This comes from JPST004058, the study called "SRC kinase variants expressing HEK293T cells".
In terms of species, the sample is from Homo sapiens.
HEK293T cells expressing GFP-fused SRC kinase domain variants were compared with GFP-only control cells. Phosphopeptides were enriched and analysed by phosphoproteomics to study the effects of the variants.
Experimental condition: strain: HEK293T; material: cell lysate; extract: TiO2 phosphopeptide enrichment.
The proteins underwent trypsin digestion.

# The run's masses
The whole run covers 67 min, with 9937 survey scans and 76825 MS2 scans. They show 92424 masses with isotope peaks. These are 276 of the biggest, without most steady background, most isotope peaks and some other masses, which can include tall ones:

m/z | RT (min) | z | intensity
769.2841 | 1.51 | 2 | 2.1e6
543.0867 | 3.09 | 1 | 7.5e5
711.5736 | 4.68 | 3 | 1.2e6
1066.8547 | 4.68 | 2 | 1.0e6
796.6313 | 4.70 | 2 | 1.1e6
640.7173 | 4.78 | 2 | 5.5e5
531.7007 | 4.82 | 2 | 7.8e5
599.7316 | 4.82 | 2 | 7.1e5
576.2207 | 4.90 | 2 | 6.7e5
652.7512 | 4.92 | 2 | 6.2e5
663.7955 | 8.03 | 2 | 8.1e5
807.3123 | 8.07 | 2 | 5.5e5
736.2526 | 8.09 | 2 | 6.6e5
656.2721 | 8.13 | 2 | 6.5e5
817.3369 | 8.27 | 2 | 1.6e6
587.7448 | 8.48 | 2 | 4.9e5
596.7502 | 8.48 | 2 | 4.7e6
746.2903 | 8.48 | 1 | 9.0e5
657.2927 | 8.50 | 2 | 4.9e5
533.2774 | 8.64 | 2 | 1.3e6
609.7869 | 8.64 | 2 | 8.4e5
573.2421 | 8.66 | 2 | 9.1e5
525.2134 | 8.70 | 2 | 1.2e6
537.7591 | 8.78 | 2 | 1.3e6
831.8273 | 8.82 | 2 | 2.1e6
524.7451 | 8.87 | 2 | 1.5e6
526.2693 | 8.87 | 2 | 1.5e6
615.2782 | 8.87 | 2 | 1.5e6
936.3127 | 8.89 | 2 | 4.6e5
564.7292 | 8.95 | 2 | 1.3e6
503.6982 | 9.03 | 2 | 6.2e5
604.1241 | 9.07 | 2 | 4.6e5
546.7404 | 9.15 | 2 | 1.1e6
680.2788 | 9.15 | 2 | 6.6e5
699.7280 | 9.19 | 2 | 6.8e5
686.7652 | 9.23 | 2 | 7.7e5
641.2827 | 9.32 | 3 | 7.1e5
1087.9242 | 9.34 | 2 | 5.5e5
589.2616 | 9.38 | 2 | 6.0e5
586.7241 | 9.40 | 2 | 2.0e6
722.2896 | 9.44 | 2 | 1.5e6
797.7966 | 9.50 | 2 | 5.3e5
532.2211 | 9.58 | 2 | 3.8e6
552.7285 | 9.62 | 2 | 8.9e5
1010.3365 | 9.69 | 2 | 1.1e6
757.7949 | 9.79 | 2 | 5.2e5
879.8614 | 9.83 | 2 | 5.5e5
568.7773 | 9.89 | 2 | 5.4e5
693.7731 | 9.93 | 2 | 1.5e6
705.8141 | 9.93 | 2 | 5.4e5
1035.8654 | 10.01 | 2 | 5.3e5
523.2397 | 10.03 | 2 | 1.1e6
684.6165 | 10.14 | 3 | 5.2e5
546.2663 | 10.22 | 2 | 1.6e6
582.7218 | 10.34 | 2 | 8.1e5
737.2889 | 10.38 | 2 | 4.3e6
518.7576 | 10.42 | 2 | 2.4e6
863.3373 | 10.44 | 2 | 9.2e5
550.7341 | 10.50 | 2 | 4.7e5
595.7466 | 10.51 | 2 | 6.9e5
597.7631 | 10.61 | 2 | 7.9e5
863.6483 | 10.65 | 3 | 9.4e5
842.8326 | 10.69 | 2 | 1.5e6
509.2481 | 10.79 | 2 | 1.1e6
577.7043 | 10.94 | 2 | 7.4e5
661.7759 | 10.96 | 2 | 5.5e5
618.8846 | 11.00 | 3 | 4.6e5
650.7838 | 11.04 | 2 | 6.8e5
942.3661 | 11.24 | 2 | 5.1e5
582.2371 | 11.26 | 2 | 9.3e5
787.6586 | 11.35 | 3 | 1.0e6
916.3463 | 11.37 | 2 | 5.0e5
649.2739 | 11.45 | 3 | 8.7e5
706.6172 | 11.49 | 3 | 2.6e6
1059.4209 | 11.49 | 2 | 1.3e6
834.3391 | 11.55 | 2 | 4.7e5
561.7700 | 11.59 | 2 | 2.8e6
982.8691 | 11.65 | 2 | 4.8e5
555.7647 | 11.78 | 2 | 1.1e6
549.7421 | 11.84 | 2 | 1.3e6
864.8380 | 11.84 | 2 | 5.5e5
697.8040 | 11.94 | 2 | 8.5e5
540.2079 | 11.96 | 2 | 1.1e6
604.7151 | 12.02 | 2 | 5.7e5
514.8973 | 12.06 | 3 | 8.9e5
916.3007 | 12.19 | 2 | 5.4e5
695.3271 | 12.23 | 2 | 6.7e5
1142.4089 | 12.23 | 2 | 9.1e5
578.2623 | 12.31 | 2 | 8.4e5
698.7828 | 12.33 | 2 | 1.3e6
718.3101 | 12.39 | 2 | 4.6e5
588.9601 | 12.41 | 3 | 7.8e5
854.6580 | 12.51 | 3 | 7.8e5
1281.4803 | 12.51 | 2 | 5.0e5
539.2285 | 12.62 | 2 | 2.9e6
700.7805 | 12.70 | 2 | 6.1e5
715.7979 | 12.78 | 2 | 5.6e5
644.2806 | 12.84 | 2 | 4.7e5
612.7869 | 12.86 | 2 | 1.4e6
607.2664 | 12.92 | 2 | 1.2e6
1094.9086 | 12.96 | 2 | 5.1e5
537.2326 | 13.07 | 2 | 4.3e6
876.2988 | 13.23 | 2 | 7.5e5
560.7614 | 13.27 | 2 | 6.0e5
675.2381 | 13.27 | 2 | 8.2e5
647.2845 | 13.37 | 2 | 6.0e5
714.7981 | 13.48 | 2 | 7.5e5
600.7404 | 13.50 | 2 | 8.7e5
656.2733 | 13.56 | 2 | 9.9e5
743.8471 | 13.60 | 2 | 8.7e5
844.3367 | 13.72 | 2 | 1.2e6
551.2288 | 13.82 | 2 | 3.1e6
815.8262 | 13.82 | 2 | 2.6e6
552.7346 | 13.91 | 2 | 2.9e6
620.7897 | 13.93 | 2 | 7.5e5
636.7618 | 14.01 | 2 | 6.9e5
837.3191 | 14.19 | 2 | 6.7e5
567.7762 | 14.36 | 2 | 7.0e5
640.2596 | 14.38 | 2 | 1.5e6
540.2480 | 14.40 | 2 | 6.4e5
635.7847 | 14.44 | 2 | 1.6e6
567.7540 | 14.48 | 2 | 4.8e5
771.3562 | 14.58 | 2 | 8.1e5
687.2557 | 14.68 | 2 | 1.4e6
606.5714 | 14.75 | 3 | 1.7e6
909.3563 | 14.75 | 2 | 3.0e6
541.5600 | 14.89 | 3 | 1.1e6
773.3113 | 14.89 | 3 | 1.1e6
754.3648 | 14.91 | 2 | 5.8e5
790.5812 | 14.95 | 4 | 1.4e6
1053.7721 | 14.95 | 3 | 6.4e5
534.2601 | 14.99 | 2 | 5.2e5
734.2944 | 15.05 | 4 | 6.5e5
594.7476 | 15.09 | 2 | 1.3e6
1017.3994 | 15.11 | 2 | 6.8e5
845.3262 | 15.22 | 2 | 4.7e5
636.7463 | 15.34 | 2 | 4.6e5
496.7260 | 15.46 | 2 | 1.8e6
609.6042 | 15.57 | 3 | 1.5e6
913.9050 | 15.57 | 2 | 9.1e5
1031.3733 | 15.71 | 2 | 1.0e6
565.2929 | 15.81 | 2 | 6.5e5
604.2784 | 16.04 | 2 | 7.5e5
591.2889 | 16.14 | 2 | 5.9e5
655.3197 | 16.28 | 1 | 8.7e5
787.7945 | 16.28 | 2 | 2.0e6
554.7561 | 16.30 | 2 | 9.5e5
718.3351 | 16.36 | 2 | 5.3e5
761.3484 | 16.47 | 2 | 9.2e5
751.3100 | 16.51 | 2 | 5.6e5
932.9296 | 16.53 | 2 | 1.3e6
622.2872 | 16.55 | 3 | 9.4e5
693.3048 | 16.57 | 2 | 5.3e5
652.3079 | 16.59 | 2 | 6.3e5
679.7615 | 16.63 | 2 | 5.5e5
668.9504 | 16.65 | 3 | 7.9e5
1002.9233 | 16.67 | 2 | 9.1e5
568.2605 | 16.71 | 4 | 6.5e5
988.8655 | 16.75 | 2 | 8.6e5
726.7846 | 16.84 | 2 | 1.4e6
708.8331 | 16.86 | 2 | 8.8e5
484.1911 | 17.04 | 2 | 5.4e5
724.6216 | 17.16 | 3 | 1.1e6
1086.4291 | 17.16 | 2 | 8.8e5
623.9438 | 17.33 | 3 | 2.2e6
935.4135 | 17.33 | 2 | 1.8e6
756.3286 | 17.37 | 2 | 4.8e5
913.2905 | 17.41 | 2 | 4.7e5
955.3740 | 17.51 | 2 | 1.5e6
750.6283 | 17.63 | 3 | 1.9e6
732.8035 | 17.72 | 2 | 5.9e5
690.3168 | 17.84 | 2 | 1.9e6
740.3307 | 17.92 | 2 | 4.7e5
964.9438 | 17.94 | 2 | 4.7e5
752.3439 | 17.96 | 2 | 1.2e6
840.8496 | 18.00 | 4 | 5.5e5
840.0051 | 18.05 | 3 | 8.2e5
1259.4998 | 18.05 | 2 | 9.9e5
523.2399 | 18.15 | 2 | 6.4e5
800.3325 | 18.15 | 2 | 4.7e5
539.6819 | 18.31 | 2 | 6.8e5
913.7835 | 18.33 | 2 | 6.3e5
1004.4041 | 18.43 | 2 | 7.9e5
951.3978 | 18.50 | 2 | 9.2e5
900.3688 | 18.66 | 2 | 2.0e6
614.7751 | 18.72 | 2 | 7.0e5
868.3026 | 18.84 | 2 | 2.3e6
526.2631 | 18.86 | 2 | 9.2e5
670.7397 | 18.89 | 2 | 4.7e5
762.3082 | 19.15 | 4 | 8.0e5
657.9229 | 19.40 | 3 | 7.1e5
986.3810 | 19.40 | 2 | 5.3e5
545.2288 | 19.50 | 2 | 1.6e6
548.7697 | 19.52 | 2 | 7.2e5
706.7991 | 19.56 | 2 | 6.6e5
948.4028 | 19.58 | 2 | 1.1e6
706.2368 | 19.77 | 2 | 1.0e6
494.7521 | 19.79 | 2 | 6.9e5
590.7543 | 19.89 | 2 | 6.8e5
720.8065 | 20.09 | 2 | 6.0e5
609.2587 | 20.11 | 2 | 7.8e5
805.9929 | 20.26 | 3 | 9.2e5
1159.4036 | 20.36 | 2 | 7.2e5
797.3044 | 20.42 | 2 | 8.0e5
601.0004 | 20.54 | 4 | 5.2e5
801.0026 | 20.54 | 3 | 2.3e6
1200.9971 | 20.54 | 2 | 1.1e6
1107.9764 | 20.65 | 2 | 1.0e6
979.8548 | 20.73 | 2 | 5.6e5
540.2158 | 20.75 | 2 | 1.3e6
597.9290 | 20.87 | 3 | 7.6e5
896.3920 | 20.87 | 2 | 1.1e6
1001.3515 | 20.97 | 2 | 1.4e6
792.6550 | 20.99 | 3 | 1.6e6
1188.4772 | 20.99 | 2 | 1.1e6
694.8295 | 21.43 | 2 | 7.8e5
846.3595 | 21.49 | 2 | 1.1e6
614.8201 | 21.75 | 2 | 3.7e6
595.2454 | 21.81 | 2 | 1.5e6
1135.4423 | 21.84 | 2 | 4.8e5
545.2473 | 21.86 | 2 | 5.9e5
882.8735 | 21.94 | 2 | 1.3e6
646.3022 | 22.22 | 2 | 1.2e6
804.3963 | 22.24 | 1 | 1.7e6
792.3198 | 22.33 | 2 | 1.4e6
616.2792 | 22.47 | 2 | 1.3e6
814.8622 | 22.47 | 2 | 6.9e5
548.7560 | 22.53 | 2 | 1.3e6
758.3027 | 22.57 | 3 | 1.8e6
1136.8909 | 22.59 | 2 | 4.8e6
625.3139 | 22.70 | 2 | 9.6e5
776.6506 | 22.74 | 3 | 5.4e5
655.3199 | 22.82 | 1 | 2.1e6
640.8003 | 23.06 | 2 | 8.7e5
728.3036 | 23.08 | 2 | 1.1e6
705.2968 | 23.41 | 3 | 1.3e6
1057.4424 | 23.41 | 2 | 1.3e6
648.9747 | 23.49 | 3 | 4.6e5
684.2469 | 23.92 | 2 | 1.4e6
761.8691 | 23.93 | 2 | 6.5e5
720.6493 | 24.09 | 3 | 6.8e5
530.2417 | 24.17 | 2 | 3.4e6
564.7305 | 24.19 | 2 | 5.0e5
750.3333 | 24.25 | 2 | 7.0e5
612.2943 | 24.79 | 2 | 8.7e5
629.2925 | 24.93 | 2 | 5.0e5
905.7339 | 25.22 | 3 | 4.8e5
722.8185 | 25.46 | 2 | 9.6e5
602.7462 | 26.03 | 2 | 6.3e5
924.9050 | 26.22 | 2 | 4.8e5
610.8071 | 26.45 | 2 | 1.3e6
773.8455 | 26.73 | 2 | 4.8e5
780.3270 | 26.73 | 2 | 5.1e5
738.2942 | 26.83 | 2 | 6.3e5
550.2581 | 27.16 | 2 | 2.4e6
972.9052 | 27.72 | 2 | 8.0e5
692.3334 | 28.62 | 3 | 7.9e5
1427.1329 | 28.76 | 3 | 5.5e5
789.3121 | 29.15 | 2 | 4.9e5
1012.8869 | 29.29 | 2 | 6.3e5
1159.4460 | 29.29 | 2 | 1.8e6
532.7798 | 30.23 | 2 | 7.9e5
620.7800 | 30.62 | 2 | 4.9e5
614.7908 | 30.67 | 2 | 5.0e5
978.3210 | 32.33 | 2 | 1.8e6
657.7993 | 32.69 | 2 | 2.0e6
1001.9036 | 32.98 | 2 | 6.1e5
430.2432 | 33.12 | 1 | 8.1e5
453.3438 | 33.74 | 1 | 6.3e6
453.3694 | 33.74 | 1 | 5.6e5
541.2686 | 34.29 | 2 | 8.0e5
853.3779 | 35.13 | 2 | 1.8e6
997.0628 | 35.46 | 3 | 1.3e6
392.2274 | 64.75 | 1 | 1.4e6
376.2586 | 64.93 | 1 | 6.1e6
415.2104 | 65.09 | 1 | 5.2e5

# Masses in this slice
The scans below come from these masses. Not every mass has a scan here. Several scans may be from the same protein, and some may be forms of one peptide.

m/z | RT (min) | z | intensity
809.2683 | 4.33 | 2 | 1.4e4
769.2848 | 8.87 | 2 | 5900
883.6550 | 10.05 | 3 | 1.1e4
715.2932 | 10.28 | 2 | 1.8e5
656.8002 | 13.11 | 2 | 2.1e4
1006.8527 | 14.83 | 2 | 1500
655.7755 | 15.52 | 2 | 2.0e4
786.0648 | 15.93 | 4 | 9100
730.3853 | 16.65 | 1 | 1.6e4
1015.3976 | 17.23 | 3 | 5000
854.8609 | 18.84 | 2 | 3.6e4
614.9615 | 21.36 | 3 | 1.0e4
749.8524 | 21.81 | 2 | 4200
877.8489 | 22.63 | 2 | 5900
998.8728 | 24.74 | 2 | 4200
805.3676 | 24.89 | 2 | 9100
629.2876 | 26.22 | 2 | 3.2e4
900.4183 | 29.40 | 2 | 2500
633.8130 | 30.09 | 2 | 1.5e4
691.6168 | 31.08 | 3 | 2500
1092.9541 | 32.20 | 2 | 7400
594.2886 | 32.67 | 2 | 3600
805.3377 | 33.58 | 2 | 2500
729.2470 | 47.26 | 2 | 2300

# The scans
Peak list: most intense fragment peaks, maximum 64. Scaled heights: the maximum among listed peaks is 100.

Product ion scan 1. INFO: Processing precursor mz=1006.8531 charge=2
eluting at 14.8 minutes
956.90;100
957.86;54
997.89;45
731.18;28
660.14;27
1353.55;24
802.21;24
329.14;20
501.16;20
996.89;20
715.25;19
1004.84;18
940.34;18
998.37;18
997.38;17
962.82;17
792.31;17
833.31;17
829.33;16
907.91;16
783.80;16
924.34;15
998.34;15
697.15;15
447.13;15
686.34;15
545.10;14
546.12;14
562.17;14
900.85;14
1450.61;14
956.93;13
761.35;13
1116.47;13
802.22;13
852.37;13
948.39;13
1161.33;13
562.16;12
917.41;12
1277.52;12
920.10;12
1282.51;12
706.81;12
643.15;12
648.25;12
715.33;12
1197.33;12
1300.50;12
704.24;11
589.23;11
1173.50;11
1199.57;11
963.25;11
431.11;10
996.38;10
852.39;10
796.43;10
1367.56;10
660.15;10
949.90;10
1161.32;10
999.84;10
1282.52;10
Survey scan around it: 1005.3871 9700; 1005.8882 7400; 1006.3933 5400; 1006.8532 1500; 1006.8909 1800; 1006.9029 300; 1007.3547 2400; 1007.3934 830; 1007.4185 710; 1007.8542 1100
Candidate: LHSAEQDADDEAADDT[+79.9663]DD
Estimated probability: 80%
Other candidates: none of these (20%)
Protein: (E3-independent) E2 ubiquitin-conjugating enzyme (UBE2O, Q9C0C9), if the peptide is right
Peak assignments: 660.14 is y5, 731.18 is y6, 802.21 is y7, 1161.32 is y10, 852.39 is b8, 1282.52 is b12, 1353.55 is b13, 792.31 is b15^2+, 940.34 is b17^2+, 447.13 is y4-98, 562.16 is y5-98, 704.24 is y7-98, 783.80 is b15-17^2+, 957.86 is precursor-98^2+, 998.34 is precursor-17^2+

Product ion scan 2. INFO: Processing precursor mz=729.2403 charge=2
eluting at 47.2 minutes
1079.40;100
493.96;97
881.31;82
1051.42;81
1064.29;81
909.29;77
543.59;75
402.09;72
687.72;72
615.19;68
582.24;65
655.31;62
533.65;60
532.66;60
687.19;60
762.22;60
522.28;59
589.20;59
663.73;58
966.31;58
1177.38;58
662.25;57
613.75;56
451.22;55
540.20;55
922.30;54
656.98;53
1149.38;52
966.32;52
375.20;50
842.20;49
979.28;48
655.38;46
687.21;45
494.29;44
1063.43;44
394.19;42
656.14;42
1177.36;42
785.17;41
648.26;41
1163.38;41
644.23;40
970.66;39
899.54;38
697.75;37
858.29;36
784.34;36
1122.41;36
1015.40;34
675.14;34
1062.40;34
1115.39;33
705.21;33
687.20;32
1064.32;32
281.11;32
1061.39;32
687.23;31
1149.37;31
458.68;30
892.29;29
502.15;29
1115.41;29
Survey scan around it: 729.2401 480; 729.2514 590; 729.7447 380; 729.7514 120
Candidate: ES[+79.9663]DEDM[+15.9949]GFGLFD
Estimated probability: 99%
Protein: Putative ribosomal protein uL10-like (RPLP0P6, Q8NHW5) (or a close relative)
Peak assignments: 281.11 is y2, 394.19 is y3, 451.22 is y4, 655.31 is y6, 656.14 is b5, 1064.29 is b9, 1177.38 is b10, 784.34 is y7-18, 705.21 is b6-98, 785.17 is b6-18, 762.22 is b7-98, 842.20 is b7-18, 909.29 is b8-98, 966.32 is b9-98, 1079.40 is b10-98, 1149.37 is a10, 375.20 is int GFGL

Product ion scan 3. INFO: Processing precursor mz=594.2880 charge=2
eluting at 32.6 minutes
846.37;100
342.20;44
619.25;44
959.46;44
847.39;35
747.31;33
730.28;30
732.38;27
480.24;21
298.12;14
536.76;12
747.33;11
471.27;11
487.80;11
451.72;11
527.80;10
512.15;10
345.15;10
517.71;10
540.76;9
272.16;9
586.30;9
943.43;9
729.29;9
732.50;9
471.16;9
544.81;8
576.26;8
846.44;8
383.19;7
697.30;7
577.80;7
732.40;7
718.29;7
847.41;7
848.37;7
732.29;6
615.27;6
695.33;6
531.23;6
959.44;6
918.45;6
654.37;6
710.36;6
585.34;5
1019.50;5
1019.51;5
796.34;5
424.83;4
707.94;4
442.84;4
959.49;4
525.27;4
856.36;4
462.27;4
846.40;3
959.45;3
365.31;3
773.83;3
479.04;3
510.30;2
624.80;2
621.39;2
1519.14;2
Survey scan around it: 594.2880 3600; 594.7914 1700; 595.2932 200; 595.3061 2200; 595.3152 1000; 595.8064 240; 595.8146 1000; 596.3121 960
Candidate: DLLVQY[+79.9663]ATGK
Estimated probability: 85%
Other candidates: none of these (15%)
Protein: Protein SDA1 homolog (SDAD1, Q9NVU7)
Peak assignments: 619.25 is y5, 747.31 is y6, 846.37 is y7, 959.46 is y8, 480.24 is y8^2+, 342.20 is b3, 729.29 is y6-18, 730.28 is y6-17, 471.16 is int VQY[+79.9663]

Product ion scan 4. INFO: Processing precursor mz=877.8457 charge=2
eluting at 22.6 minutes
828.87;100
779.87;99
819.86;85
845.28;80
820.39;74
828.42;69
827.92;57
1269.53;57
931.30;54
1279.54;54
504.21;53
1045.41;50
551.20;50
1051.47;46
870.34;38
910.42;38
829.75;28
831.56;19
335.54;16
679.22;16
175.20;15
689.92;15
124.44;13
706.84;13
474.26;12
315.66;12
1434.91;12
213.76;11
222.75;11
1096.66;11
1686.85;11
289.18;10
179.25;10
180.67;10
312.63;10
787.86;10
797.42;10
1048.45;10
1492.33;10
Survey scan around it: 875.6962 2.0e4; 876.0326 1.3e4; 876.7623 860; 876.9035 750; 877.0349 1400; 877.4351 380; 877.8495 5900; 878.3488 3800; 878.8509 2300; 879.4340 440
Candidate: RASS[+79.9663]DLSIAS[+79.9663]SEEDK
Estimated probability: 10%
Other candidates: RASS[+79.9663]DLSIASS[+79.9663]EEDK (10%); RASSDLS[+79.9663]IAS[+79.9663]SEEDK (10%); RASSDLS[+79.9663]IASS[+79.9663]EEDK (10%); none of these (60%)
These differ only in where the modification sits.
Protein: STE20-like serine/threonine-protein kinase (SLK, Q9H2G2), if the peptide is right
Peak assignments, assuming the first: 845.28 is y7, 1045.41 is y9, 910.42 is b8, 828.87 is precursor-98^2+

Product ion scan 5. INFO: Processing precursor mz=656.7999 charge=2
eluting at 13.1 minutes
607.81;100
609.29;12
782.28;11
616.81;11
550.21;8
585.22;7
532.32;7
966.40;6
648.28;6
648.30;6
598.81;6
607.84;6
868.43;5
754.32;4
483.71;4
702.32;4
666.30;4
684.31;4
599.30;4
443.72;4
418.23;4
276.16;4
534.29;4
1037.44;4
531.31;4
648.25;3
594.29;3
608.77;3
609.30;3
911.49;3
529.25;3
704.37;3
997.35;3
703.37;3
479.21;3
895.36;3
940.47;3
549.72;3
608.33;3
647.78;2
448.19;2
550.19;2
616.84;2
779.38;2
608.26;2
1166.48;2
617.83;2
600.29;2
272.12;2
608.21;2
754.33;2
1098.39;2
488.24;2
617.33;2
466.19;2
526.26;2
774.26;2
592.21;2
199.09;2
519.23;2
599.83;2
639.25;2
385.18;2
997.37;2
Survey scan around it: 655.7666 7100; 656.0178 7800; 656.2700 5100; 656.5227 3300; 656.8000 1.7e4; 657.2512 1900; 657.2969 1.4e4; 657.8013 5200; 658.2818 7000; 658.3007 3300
Candidate: RSS[+79.9663]QAGDIAAEK
Estimated probability: 55%
Other candidates: RS[+79.9663]SQAGDIAAEK (45%)
These differ only in where the modification sits.
Protein: Histone-lysine N-methyltransferase SETD5 (SETD5, Q9C0A6)
Peak assignments, assuming the first: 276.16 is y2, 418.23 is y4, 531.31 is y5, 703.37 is y7, 782.28 is b7, 895.36 is b8, 448.19 is b8^2+, 966.40 is b9, 483.71 is b9^2+, 1037.44 is b10, 519.23 is b10^2+, 1166.48 is b11, 684.31 is b7-98, 868.43 is b9-98, 607.81 is precursor-98^2+, 648.28 is precursor-17^2+

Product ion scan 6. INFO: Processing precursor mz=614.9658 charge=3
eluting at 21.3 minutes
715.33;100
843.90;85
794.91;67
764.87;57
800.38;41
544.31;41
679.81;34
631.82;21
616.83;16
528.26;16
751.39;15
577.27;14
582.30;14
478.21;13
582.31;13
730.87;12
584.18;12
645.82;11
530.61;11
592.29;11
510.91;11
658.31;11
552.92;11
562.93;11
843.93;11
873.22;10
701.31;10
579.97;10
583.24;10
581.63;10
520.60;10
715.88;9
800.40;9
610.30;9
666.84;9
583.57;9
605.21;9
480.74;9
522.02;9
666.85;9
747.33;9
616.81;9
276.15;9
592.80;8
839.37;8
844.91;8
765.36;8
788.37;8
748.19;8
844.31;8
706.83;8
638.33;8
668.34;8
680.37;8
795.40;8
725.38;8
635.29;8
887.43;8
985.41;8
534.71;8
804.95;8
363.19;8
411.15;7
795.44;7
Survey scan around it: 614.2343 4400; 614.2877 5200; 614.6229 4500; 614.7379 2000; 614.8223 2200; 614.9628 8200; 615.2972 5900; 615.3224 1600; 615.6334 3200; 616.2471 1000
Candidate: GVSAVAGPHDIGAS[+79.9663]PGDKK
Estimated probability: 90%
Protein: DIS3-like exonuclease 2 (DIS3L2, Q8IYB7)
Peak assignments: 544.31 is y5, 839.37 is y8, 679.81 is y13^2+, 715.33 is y14^2+, 764.87 is y15^2+, 800.38 is y16^2+, 843.90 is y17^2+, 562.93 is y17^3+, 715.88 is y15-98^2+, 751.39 is y16-98^2+, 794.91 is y17-98^2+, 582.31 is precursor-98^3+

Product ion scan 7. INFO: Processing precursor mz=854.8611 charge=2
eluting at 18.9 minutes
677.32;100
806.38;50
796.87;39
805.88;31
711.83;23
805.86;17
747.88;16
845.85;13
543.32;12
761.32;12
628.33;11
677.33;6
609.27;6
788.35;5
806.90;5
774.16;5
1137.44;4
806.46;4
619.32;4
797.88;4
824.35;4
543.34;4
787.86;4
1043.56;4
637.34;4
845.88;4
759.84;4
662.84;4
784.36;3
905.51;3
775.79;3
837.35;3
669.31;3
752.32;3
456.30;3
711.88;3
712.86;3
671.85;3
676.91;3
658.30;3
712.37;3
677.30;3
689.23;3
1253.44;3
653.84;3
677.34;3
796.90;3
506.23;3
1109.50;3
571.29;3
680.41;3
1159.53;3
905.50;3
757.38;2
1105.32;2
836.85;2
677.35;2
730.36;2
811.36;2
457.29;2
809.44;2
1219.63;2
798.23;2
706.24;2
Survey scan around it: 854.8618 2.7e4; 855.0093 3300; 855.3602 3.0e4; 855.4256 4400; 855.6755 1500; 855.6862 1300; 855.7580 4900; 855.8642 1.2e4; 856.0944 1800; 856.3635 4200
Candidate: TSS[+79.9663]PPSS[+79.9663]PQHSPALR
Estimated probability: 50%
Other candidates: TSS[+79.9663]PPS[+79.9663]SPQHSPALR (25%); none of these (25%)
These differ only in where the modification sits.
Protein: PR domain zinc finger protein 2 (PRDM2, Q13029), if the peptide is right
Peak assignments, assuming the first: 456.30 is y4, 543.32 is y5, 905.50 is y8, 1159.53 is y10, 677.32 is y12^2+, 1253.44 is b11, 628.33 is y12-98^2+, 711.83 is y13-98^2+, 752.32 is y13-17^2+, 706.24 is b7-98, 805.88 is precursor-98^2+, 845.85 is precursor-18^2+, 806.38 is precursor-98^2+ M+1

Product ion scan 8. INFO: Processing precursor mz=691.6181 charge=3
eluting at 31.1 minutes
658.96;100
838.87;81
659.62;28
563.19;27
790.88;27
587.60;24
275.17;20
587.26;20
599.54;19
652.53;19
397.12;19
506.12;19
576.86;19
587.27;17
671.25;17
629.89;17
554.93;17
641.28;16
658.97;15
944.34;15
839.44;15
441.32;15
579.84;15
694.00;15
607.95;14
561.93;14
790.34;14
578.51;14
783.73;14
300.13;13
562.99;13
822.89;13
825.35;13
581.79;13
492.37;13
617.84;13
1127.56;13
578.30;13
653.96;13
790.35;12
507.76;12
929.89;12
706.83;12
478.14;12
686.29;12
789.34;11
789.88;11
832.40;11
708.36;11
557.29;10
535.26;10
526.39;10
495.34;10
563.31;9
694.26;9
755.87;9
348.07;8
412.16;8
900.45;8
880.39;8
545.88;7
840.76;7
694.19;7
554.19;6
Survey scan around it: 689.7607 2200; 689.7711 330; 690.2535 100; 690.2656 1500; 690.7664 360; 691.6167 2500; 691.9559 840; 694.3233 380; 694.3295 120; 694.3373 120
Candidate: SQT[+79.9663]PS[+79.9663]PSTLNIDHMEQK
Estimated probability: 60%
Other candidates: S[+79.9663]QTPS[+79.9663]PSTLNIDHMEQK (25%); none of these (15%)
These differ only in where the modification sits.
Protein: Ral GTPase-activating protein subunit alpha-1 (RALGAPA1, Q6GYQ0)
Peak assignments, assuming the first: 275.17 is y2, 535.26 is y4, 1127.56 is y9, 706.83 is y12^2+, 790.34 is y13^2+, 838.87 is y14^2+, 397.12 is b3, 789.88 is y14-98^2+, 880.39 is y15-98^2+, 563.19 is b5-98, 658.96 is precursor-98^3+

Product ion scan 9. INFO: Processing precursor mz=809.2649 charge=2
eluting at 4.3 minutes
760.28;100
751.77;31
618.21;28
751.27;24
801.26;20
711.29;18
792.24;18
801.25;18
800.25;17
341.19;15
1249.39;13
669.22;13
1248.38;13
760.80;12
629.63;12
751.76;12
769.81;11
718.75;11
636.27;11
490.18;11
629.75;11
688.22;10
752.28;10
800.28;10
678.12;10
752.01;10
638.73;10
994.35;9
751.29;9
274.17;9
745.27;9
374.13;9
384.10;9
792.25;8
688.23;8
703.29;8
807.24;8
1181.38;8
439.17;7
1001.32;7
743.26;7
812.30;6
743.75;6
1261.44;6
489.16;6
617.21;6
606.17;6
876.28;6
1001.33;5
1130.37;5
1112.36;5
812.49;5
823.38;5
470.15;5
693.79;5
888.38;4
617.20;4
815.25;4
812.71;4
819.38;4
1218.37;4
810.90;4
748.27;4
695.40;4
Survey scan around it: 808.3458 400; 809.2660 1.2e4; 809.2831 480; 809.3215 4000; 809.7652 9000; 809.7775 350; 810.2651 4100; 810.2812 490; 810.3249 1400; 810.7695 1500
Candidate: NEEDEGHSNS[+79.9663]S[+79.9663]PR
Estimated probability: 65%
Other candidates: NEEDEGHS[+79.9663]NSS[+79.9663]PR (30%)
These differ only in where the modification sits.
Protein: Heterogeneous nuclear ribonucleoprotein D0 (HNRNPD, Q14103)
Peak assignments, assuming the first: 439.17 is y3, 606.17 is y4, 807.24 is y6, 1001.32 is y8, 1130.37 is y9, 617.20 is b5, 341.19 is y3-98, 1112.36 is y9-18, 638.73 is y11-98^2+, 470.15 is b4-18, 994.35 is b9-18, 1248.38 is b11-98, 760.28 is precursor-98^2+, 800.25 is precursor-18^2+, 1249.39 is b11-98 M+1

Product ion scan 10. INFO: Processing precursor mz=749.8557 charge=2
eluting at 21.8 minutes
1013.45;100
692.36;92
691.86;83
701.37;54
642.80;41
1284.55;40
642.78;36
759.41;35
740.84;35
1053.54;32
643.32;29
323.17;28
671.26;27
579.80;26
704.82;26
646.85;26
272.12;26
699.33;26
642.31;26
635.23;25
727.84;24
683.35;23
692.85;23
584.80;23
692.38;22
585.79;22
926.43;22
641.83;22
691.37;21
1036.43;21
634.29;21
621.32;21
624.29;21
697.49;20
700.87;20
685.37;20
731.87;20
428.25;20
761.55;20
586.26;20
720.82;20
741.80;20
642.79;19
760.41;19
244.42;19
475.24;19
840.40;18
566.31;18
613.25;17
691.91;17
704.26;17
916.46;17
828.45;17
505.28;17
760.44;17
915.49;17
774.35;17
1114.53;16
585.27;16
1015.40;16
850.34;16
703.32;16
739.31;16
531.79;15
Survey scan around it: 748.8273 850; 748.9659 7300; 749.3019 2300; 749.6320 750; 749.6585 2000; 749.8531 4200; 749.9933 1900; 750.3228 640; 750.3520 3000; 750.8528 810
Candidate: TLN[+0.9840]GVSS[+79.9663]PPHPSPK
Estimated probability: 35%
Other candidates: none of these (65%)
Protein: Protein phosphatase 1 regulatory subunit 12C (PPP1R12C, Q9BZL4), if the peptide is right
Peak assignments: 428.25 is y4, 759.41 is y7, 926.43 is y8, 1013.45 is y9, 585.27 is y11^2+, 1284.55 is y12, 642.78 is y12^2+, 699.33 is y13^2+, 828.45 is y8-98, 642.31 is b7-98, 700.87 is precursor-98^2+, 740.84 is precursor-18^2+

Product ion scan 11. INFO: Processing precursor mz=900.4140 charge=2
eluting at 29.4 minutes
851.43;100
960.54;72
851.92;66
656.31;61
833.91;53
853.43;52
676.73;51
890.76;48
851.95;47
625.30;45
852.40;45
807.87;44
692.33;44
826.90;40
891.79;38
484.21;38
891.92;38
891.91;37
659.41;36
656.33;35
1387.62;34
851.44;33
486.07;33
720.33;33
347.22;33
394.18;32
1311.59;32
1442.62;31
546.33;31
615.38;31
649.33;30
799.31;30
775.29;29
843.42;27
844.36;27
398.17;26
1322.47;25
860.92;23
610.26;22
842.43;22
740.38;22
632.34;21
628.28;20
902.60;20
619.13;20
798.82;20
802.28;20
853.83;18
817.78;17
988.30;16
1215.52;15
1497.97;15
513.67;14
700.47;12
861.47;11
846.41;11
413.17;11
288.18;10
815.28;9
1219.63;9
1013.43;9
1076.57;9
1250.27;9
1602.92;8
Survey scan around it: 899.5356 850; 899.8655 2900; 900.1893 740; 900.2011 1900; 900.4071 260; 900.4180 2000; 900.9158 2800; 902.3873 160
Candidate: GQGTAS[+79.9663]SGNVSDLAQTVK
Estimated probability: 65%
Other candidates: GQGT[+79.9663]ASSGNVSDLAQTVK (15%); GQGTASS[+79.9663]GNVSDLAQTVK (10%)
These differ only in where the modification sits.
Protein: Adenylate cyclase type 9 (ADCY9, O60503)
Peak assignments, assuming the first: 546.33 is y5, 659.41 is y6, 861.47 is y8, 960.54 is y9, 807.87 is y16^2+, 720.33 is y14-17^2+, 398.17 is b5-17, 484.21 is b6-98, 851.43 is precursor-98^2+, 891.91 is precursor-17^2+

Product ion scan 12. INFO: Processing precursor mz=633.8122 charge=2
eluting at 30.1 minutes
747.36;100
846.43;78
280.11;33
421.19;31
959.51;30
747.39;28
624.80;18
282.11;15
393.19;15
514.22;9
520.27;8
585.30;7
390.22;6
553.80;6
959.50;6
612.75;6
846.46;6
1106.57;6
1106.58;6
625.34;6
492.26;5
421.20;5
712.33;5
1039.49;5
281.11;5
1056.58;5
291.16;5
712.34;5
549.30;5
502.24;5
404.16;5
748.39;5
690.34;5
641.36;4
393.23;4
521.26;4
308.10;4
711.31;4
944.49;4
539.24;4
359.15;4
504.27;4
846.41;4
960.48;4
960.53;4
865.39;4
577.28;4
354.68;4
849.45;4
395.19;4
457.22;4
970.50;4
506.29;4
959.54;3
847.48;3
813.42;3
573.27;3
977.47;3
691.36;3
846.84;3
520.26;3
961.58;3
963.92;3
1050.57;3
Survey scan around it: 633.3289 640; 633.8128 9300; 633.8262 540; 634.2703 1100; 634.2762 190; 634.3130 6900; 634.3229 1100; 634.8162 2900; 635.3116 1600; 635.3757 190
Candidate: C[+57.0215]FIVGADNVGSK
Estimated probability: 99%
Protein: Putative ribosomal protein uL10-like (RPLP0P6, Q8NHW5) (or a close relative)
Peak assignments: 291.16 is y3, 504.27 is y5, 690.34 is y7, 747.36 is y8, 846.43 is y9, 959.51 is y10, 1106.58 is y11, 553.80 is y11^2+, 308.10 is b2, 421.19 is b3, 520.26 is b4, 577.28 is b5, 502.24 is b4-18, 280.11 is a2, 393.19 is a3, 624.80 is precursor-18^2+

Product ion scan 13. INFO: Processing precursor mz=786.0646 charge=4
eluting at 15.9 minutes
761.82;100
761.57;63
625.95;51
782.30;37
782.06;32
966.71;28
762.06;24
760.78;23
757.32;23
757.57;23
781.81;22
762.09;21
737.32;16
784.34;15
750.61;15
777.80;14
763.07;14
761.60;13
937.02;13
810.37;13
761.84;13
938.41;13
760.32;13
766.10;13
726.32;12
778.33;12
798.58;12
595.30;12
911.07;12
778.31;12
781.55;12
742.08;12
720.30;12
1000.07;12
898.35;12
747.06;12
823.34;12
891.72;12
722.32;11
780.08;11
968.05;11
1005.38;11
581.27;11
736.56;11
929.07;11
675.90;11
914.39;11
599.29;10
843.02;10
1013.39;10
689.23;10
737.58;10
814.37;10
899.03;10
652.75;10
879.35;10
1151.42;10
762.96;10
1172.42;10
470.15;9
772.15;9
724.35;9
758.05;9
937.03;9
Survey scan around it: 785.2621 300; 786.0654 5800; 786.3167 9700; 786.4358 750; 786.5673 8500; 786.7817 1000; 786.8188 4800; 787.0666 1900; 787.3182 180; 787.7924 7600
Candidate: NEEDEGHSNSS[+79.9663]PRHS[+79.9663]EAATAQREEWK
Estimated probability: 15%
Other candidates: NEEDEGHS[+79.9663]NSS[+79.9663]PRHSEAATAQREEWK (15%); NEEDEGHSNS[+79.9663]S[+79.9663]PRHSEAATAQREEWK (10%); NEEDEGHS[+79.9663]NSSPRHS[+79.9663]EAATAQREEWK (5%); none of these (55%)
These differ only in where the modification sits.
Protein: Heterogeneous nuclear ribonucleoprotein D0 (HNRNPD, Q14103), if the peptide is right
Peak assignments, assuming the first: 595.30 is y10^2+, 625.95 is y15^3+, 823.34 is y20^3+, 966.71 is y24^3+, 937.02 is b24^3+, 470.15 is b4-18, 761.57 is precursor-98^4+, 781.55 is precursor-18^4+, 781.81 is precursor-17^4+, 761.82 is precursor-98^4+ M+1, 782.06 is precursor-17^4+ M+1, 782.30 is precursor-17^4+ M+2

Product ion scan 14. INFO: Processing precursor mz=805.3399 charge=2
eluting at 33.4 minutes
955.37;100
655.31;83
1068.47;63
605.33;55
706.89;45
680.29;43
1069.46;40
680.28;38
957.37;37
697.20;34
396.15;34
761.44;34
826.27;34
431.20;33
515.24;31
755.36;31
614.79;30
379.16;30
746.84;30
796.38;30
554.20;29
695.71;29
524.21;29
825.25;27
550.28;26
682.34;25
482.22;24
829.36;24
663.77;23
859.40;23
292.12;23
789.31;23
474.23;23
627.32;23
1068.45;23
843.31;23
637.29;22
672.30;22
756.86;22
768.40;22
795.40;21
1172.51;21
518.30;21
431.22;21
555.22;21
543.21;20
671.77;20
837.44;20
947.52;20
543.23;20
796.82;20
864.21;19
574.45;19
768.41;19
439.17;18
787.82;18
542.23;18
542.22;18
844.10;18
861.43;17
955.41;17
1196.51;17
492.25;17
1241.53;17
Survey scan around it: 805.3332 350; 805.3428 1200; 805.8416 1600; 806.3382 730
Candidate: YSYQLLQC[+57.0215]DS[+79.9663]PR
Estimated probability: 99%
Protein: Histone-lysine N-methyltransferase SETD5 (SETD5, Q9C0A6)
Peak assignments: 439.17 is y3, 554.20 is y4, 955.37 is y7, 1068.45 is y8, 1196.51 is y9, 680.29 is y10^2+, 542.22 is b4, 655.31 is b5, 768.40 is b6, 697.20 is y5-17, 825.25 is y6-17, 671.77 is y10-17^2+, 396.15 is b3-18, 524.21 is b4-18, 627.32 is a5, 796.82 is precursor-17^2+, 379.16 is int SYQ, 518.30 is int YQLL

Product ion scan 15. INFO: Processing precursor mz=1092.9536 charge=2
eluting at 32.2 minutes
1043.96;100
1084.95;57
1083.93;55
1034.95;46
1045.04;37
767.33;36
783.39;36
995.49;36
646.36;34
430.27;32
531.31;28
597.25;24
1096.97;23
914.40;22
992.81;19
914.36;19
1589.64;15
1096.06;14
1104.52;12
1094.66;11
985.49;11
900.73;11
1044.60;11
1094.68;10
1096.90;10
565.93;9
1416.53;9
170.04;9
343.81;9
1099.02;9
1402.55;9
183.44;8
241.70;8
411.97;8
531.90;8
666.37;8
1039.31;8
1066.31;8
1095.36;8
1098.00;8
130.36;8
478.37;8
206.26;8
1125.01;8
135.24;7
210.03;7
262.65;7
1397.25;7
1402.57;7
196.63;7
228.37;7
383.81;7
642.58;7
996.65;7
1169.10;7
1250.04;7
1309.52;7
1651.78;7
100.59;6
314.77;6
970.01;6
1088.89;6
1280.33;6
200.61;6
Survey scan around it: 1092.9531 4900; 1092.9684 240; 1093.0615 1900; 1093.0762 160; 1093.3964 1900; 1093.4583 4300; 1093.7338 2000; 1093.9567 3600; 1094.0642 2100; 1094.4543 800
Candidate: KGS[+79.9663]MISVMS[+79.9663]SEGNADTPVSK
Estimated probability: 65%
Other candidates: KGS[+79.9663]MISVMSS[+79.9663]EGNADTPVSK (10%); KGSMIS[+79.9663]VMS[+79.9663]SEGNADTPVSK (5%); none of these (20%)
These differ only in where the modification sits.
Protein: Neurofibromin (NF1, P21359)
Peak assignments, assuming the first: 430.27 is y4, 531.31 is y5, 1104.52 is y11, 1402.55 is y13, 597.25 is b5, 914.40 is b8, 1043.96 is precursor-98^2+, 1083.93 is precursor-18^2+

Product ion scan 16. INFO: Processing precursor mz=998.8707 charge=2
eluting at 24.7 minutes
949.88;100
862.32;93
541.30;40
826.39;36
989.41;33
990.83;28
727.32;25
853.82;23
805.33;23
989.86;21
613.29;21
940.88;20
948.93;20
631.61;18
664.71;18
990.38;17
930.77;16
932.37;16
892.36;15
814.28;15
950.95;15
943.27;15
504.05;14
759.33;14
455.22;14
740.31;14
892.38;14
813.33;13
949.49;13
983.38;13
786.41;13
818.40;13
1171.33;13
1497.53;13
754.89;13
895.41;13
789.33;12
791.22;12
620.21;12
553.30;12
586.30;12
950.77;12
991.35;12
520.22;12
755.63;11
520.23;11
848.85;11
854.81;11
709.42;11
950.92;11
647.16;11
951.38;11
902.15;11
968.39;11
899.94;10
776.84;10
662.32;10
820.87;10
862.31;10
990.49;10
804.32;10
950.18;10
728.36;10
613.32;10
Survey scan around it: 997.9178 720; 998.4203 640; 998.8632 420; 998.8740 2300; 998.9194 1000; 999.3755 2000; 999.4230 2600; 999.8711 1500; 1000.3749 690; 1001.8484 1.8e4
Candidate: DSAPELNVSS[+79.9663]S[+79.9663]ETEEDK
Estimated probability: 35%
Other candidates: DSAPELNVS[+79.9663]SS[+79.9663]ETEEDK (20%); DSAPELNVSS[+79.9663]SET[+79.9663]EEDK (15%); DSAPELNVS[+79.9663]S[+79.9663]SETEEDK (10%); none of these (20%)
These differ only in where the modification sits.
Protein: Ubiquitin carboxyl-terminal hydrolase 48 (USP48, Q86UV5), if the peptide is right
Peak assignments, assuming the first: 520.22 is y4, 1171.33 is y9, 1497.53 is y12, 862.32 is y14^2+, 613.29 is b6, 727.32 is b7, 826.39 is b8, 813.33 is y14-98^2+, 848.85 is y15-98^2+, 892.38 is y16-98^2+, 895.41 is b9-18, 949.88 is precursor-98^2+, 989.86 is precursor-18^2+, 553.30 is int PELNV

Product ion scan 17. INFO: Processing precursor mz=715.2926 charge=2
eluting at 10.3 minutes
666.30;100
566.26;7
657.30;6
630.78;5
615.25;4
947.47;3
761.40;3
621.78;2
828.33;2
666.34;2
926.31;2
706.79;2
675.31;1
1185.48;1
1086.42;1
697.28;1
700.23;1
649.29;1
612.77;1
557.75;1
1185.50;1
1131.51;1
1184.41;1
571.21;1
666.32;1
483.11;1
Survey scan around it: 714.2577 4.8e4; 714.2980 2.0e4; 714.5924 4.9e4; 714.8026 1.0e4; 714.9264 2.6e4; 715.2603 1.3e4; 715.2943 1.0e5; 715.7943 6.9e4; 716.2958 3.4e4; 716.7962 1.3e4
Candidate: AES[+79.9663]DGEEKEEVK
Estimated probability: 99%
Protein: Small subunit processome component 20 homolog (UTP20, O75691)
Peak assignments: 761.40 is y6, 947.47 is y8, 615.25 is y10^2+, 483.11 is b4, 926.31 is b8, 1184.41 is b10, 1131.51 is y10-98, 566.26 is y10-98^2+, 630.78 is y11-98^2+, 700.23 is b7-98, 828.33 is b8-98, 1086.42 is b10-98, 1185.50 is b11-98, 666.30 is precursor-98^2+, 706.79 is precursor-17^2+

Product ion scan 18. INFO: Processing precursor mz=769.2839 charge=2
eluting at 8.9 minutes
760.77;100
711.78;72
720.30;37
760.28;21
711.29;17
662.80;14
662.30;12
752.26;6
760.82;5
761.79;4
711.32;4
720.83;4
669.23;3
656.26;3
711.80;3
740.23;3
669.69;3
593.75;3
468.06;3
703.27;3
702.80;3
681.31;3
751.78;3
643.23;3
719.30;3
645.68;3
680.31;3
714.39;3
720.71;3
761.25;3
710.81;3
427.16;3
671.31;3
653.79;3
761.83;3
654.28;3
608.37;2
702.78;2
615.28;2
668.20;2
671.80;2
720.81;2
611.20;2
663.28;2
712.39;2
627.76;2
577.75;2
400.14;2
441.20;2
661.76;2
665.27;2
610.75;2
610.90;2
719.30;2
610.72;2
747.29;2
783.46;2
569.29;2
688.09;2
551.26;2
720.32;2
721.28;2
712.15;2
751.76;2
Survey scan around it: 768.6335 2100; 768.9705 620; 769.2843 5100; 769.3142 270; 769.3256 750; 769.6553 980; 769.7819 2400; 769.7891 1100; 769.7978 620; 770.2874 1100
Candidate: QGDEES[+79.9663]ENS[+79.9663]VKR
Estimated probability: 90%
Protein: Adenylate cyclase type 9 (ADCY9, O60503)
Peak assignments: 569.29 is y4, 551.26 is y4-18, 714.39 is y6-98, 441.20 is y7-98^2+, 610.72 is y9-17^2+, 627.76 is y10-98^2+, 656.26 is y11-98^2+, 720.30 is precursor-98^2+, 760.28 is precursor-18^2+, 760.77 is precursor-17^2+

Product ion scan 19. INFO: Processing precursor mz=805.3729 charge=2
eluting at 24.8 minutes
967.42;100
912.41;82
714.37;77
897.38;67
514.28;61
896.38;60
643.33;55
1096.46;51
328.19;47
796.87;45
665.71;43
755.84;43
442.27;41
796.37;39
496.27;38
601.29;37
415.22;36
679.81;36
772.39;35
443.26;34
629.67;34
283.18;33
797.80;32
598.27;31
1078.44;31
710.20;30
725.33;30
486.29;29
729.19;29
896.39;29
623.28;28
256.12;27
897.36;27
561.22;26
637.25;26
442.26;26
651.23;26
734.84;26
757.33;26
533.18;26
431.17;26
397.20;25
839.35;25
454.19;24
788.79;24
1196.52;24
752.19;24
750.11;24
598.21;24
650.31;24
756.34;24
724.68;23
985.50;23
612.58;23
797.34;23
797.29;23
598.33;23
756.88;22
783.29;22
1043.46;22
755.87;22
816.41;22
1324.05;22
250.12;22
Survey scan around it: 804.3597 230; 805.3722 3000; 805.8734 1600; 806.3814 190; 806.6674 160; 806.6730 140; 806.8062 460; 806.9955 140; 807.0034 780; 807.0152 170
Candidate: VLDSVEAGDTT[+79.9663]PPTK
Estimated probability: 90%
Other candidates: VLDSVEAGDT[+79.9663]TPPTK (5%)
These differ only in where the modification sits.
Protein: Phosphatase and actin regulator 4 (PHACTR4, Q8IZ21)
Peak assignments, assuming the first: 442.26 is y4, 623.28 is y5, 839.35 is y7, 896.38 is y8, 967.42 is y9, 1096.46 is y10, 598.27 is y11^2+, 755.84 is y14^2+, 328.19 is b3, 415.22 is b4, 514.28 is b5, 643.33 is b6, 714.37 is b7, 1078.44 is y10-18, 650.31 is y13-98^2+, 397.20 is b4-18, 496.27 is b5-18, 486.29 is a5, 796.37 is precursor-18^2+, 796.87 is precursor-17^2+, 897.38 is y8 M+1

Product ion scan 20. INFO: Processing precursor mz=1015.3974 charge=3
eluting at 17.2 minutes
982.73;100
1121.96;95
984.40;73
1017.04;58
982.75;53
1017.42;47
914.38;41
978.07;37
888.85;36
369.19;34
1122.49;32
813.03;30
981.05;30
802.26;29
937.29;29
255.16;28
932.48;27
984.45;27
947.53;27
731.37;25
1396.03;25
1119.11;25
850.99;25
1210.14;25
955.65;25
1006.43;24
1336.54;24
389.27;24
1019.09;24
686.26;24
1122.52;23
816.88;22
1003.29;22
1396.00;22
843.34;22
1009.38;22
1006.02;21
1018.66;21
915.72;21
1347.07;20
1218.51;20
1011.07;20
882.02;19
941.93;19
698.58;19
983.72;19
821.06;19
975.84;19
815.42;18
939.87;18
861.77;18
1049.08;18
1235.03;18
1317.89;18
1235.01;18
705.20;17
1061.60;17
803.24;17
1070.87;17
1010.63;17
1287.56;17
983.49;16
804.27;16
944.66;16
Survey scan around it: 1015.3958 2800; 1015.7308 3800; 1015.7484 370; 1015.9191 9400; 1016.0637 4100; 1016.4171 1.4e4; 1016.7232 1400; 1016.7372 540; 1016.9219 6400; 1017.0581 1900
Candidate: RPGTQGHLGPEKEEEES[+79.9663]DGEPEDSS[+79.9663]TS
Estimated probability: 20%
Other candidates: RPGTQGHLGPEKEEEES[+79.9663]DGEPEDS[+79.9663]STS (20%); RPGT[+79.9663]QGHLGPEKEEEESDGEPEDSS[+79.9663]TS (5%); RPGT[+79.9663]QGHLGPEKEEEESDGEPEDS[+79.9663]STS (5%); none of these (50%)
These differ only in where the modification sits.
Protein: DIS3-like exonuclease 2 (DIS3L2, Q8IYB7), if the peptide is right
Peak assignments, assuming the first: 705.20 is y6, 802.26 is y7, 1396.00 is y25^2+, 1121.96 is b20^2+, 1235.01 is b22^2+, 982.73 is precursor-98^3+, 1009.38 is precursor-18^3+

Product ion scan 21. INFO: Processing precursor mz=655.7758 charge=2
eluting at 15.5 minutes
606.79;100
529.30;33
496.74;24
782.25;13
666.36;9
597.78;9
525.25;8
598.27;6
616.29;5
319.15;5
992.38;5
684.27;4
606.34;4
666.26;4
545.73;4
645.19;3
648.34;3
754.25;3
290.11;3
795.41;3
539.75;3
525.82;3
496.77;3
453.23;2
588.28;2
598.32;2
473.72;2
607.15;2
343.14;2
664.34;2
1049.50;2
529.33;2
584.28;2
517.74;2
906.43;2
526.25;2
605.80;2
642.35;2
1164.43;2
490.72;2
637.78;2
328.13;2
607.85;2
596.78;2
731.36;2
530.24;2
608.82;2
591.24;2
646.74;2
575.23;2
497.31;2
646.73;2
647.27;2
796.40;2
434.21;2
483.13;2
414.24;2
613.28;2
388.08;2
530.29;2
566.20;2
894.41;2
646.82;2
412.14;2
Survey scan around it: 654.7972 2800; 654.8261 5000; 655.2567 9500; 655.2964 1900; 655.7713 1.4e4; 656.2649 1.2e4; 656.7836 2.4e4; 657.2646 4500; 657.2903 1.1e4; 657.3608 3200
Candidate: YGS[+79.9663]QEHPIGDK
Estimated probability: 99%
Protein: Ras GTPase-activating protein 3 (RASA3, Q14644)
Peak assignments: 319.15 is y3, 529.30 is y5, 666.36 is y6, 795.41 is y7, 545.73 is y9^2+, 645.19 is b5, 782.25 is b6, 992.38 is b8, 1164.43 is b10, 648.34 is y6-18, 906.43 is y8-17, 453.23 is y8-18^2+, 496.74 is y9-98^2+, 1049.50 is y10-98, 525.25 is y10-98^2+, 290.11 is b3-98, 684.27 is b6-98, 894.41 is b8-98, 754.25 is a6, 606.79 is precursor-98^2+, 647.27 is precursor-17^2+

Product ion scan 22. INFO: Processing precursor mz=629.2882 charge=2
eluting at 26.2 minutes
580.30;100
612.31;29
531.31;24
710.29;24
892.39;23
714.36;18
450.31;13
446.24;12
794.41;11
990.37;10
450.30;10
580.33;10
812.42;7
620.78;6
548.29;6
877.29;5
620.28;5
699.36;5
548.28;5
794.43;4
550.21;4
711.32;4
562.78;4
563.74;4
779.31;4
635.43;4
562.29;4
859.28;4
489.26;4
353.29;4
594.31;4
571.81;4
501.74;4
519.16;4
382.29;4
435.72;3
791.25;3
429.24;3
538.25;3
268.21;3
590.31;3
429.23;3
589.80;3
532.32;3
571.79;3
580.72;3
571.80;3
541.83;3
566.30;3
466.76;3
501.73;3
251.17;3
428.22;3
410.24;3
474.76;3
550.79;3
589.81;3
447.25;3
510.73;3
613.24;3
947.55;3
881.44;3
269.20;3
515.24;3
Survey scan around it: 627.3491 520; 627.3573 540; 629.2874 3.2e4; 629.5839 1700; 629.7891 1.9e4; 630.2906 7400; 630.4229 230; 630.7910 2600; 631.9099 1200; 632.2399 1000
Candidate: none found

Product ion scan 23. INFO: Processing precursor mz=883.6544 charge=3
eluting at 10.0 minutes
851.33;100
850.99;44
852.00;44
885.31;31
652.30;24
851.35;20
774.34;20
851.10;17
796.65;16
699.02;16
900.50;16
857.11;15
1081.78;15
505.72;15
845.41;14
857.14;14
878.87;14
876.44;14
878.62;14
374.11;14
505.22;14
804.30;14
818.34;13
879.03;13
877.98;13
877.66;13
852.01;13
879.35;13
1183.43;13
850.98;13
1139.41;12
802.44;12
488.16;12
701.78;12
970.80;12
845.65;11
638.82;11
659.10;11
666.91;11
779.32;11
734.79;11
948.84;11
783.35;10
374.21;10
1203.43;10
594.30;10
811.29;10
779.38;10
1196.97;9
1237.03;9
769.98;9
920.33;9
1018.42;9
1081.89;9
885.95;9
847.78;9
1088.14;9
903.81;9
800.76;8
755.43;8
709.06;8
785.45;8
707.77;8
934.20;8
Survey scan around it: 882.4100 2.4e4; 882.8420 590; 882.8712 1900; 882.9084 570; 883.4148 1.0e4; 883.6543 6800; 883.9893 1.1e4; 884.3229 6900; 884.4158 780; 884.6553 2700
Candidate: NEEDEGHS[+79.9663]NSS[+79.9663]PRHS[+79.9663]EAATAQR
Estimated probability: 25%
Other candidates: NEEDEGHS[+79.9663]NSS[+79.9663]PRHSEAAT[+79.9663]AQR (5%); NEEDEGHS[+79.9663]NS[+79.9663]SPRHS[+79.9663]EAATAQR (5%); none of these (65%)
These differ only in where the modification sits.
Protein: Heterogeneous nuclear ribonucleoprotein D0 (HNRNPD, Q14103), if the peptide is right
Peak assignments, assuming the first: 374.21 is y3, 652.30 is y11^2+, 779.32 is y13^2+, 1203.43 is y20^2+, 488.16 is b4, 811.29 is b7, 850.99 is precursor-98^3+, 877.66 is precursor-18^3+, 877.98 is precursor-17^3+, 851.33 is precursor-98^3+ M+1

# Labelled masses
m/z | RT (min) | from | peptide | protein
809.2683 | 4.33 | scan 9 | NEEDEGHSNS[+79.9663]S[+79.9663]PR (site uncertain) | HNRNPD
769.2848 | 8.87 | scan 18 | QGDEES[+79.9663]ENS[+79.9663]VKR | ADCY9
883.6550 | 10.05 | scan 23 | NEEDEGHS[+79.9663]NSS[+79.9663]PRHS[+79.9663]EAATAQR (only a guess) | HNRNPD, if the peptide is right
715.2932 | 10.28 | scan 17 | AES[+79.9663]DGEEKEEVK | UTP20
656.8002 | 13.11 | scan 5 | RSS[+79.9663]QAGDIAAEK (site uncertain) | SETD5
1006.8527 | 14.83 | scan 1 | LHSAEQDADDEAADDT[+79.9663]DD (uncertain) | UBE2O, if the peptide is right
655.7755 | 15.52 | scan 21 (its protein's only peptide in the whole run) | YGS[+79.9663]QEHPIGDK | RASA3 (rests on one peptide)
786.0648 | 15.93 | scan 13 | NEEDEGHSNSS[+79.9663]PRHS[+79.9663]EAATAQREEWK (only a guess) | HNRNPD, if the peptide is right
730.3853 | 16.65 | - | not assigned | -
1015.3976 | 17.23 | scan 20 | RPGTQGHLGPEKEEEES[+79.9663]DGEPEDSS[+79.9663]TS (only a guess) | DIS3L2, if the peptide is right
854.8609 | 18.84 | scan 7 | TSS[+79.9663]PPSS[+79.9663]PQHSPALR (uncertain) | PRDM2, if the peptide is right
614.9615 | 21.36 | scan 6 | GVSAVAGPHDIGAS[+79.9663]PGDKK | DIS3L2
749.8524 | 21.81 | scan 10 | TLN[+0.9840]GVSS[+79.9663]PPHPSPK (only a guess) | PPP1R12C, if the peptide is right
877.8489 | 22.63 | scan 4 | RASS[+79.9663]DLSIAS[+79.9663]SEEDK (only a guess) | SLK, if the peptide is right
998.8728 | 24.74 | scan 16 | DSAPELNVSS[+79.9663]S[+79.9663]ETEEDK (only a guess) | USP48, if the peptide is right
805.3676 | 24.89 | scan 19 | VLDSVEAGDTT[+79.9663]PPTK (site uncertain) | PHACTR4
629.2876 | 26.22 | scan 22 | not assigned | -
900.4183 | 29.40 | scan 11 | GQGTAS[+79.9663]SGNVSDLAQTVK (site uncertain) | ADCY9
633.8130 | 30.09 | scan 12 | C[+57.0215]FIVGADNVGSK | RPLP0P6 (or a close relative)
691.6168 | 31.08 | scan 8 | SQT[+79.9663]PS[+79.9663]PSTLNIDHMEQK (site uncertain) | RALGAPA1
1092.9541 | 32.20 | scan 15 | KGS[+79.9663]MISVMS[+79.9663]SEGNADTPVSK (site uncertain) | NF1
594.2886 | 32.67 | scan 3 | DLLVQY[+79.9663]ATGK | SDAD1
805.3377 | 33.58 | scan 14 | YSYQLLQC[+57.0215]DS[+79.9663]PR | SETD5
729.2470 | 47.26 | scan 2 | ES[+79.9663]DEDM[+15.9949]GFGLFD | RPLP0P6 (or a close relative)

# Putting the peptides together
- Scans 2 and 12: 2 peptides of Putative ribosomal protein uL10-like (RPLP0P6, Q8NHW5). These scans cover residues 27-38 and 306-317 of its 317 residues. Each could also come from a close relative.
- Scans 5 and 14: 2 peptides of Histone-lysine N-methyltransferase SETD5 (SETD5, Q9C0A6). These scans cover residues 589-600 and 1237-1248 of its 1442 residues.
- Scans 11 and 18: 2 peptides of Adenylate cyclase type 9 (ADCY9, O60503). These scans cover residues 349-360 and 605-622 of its 1353 residues.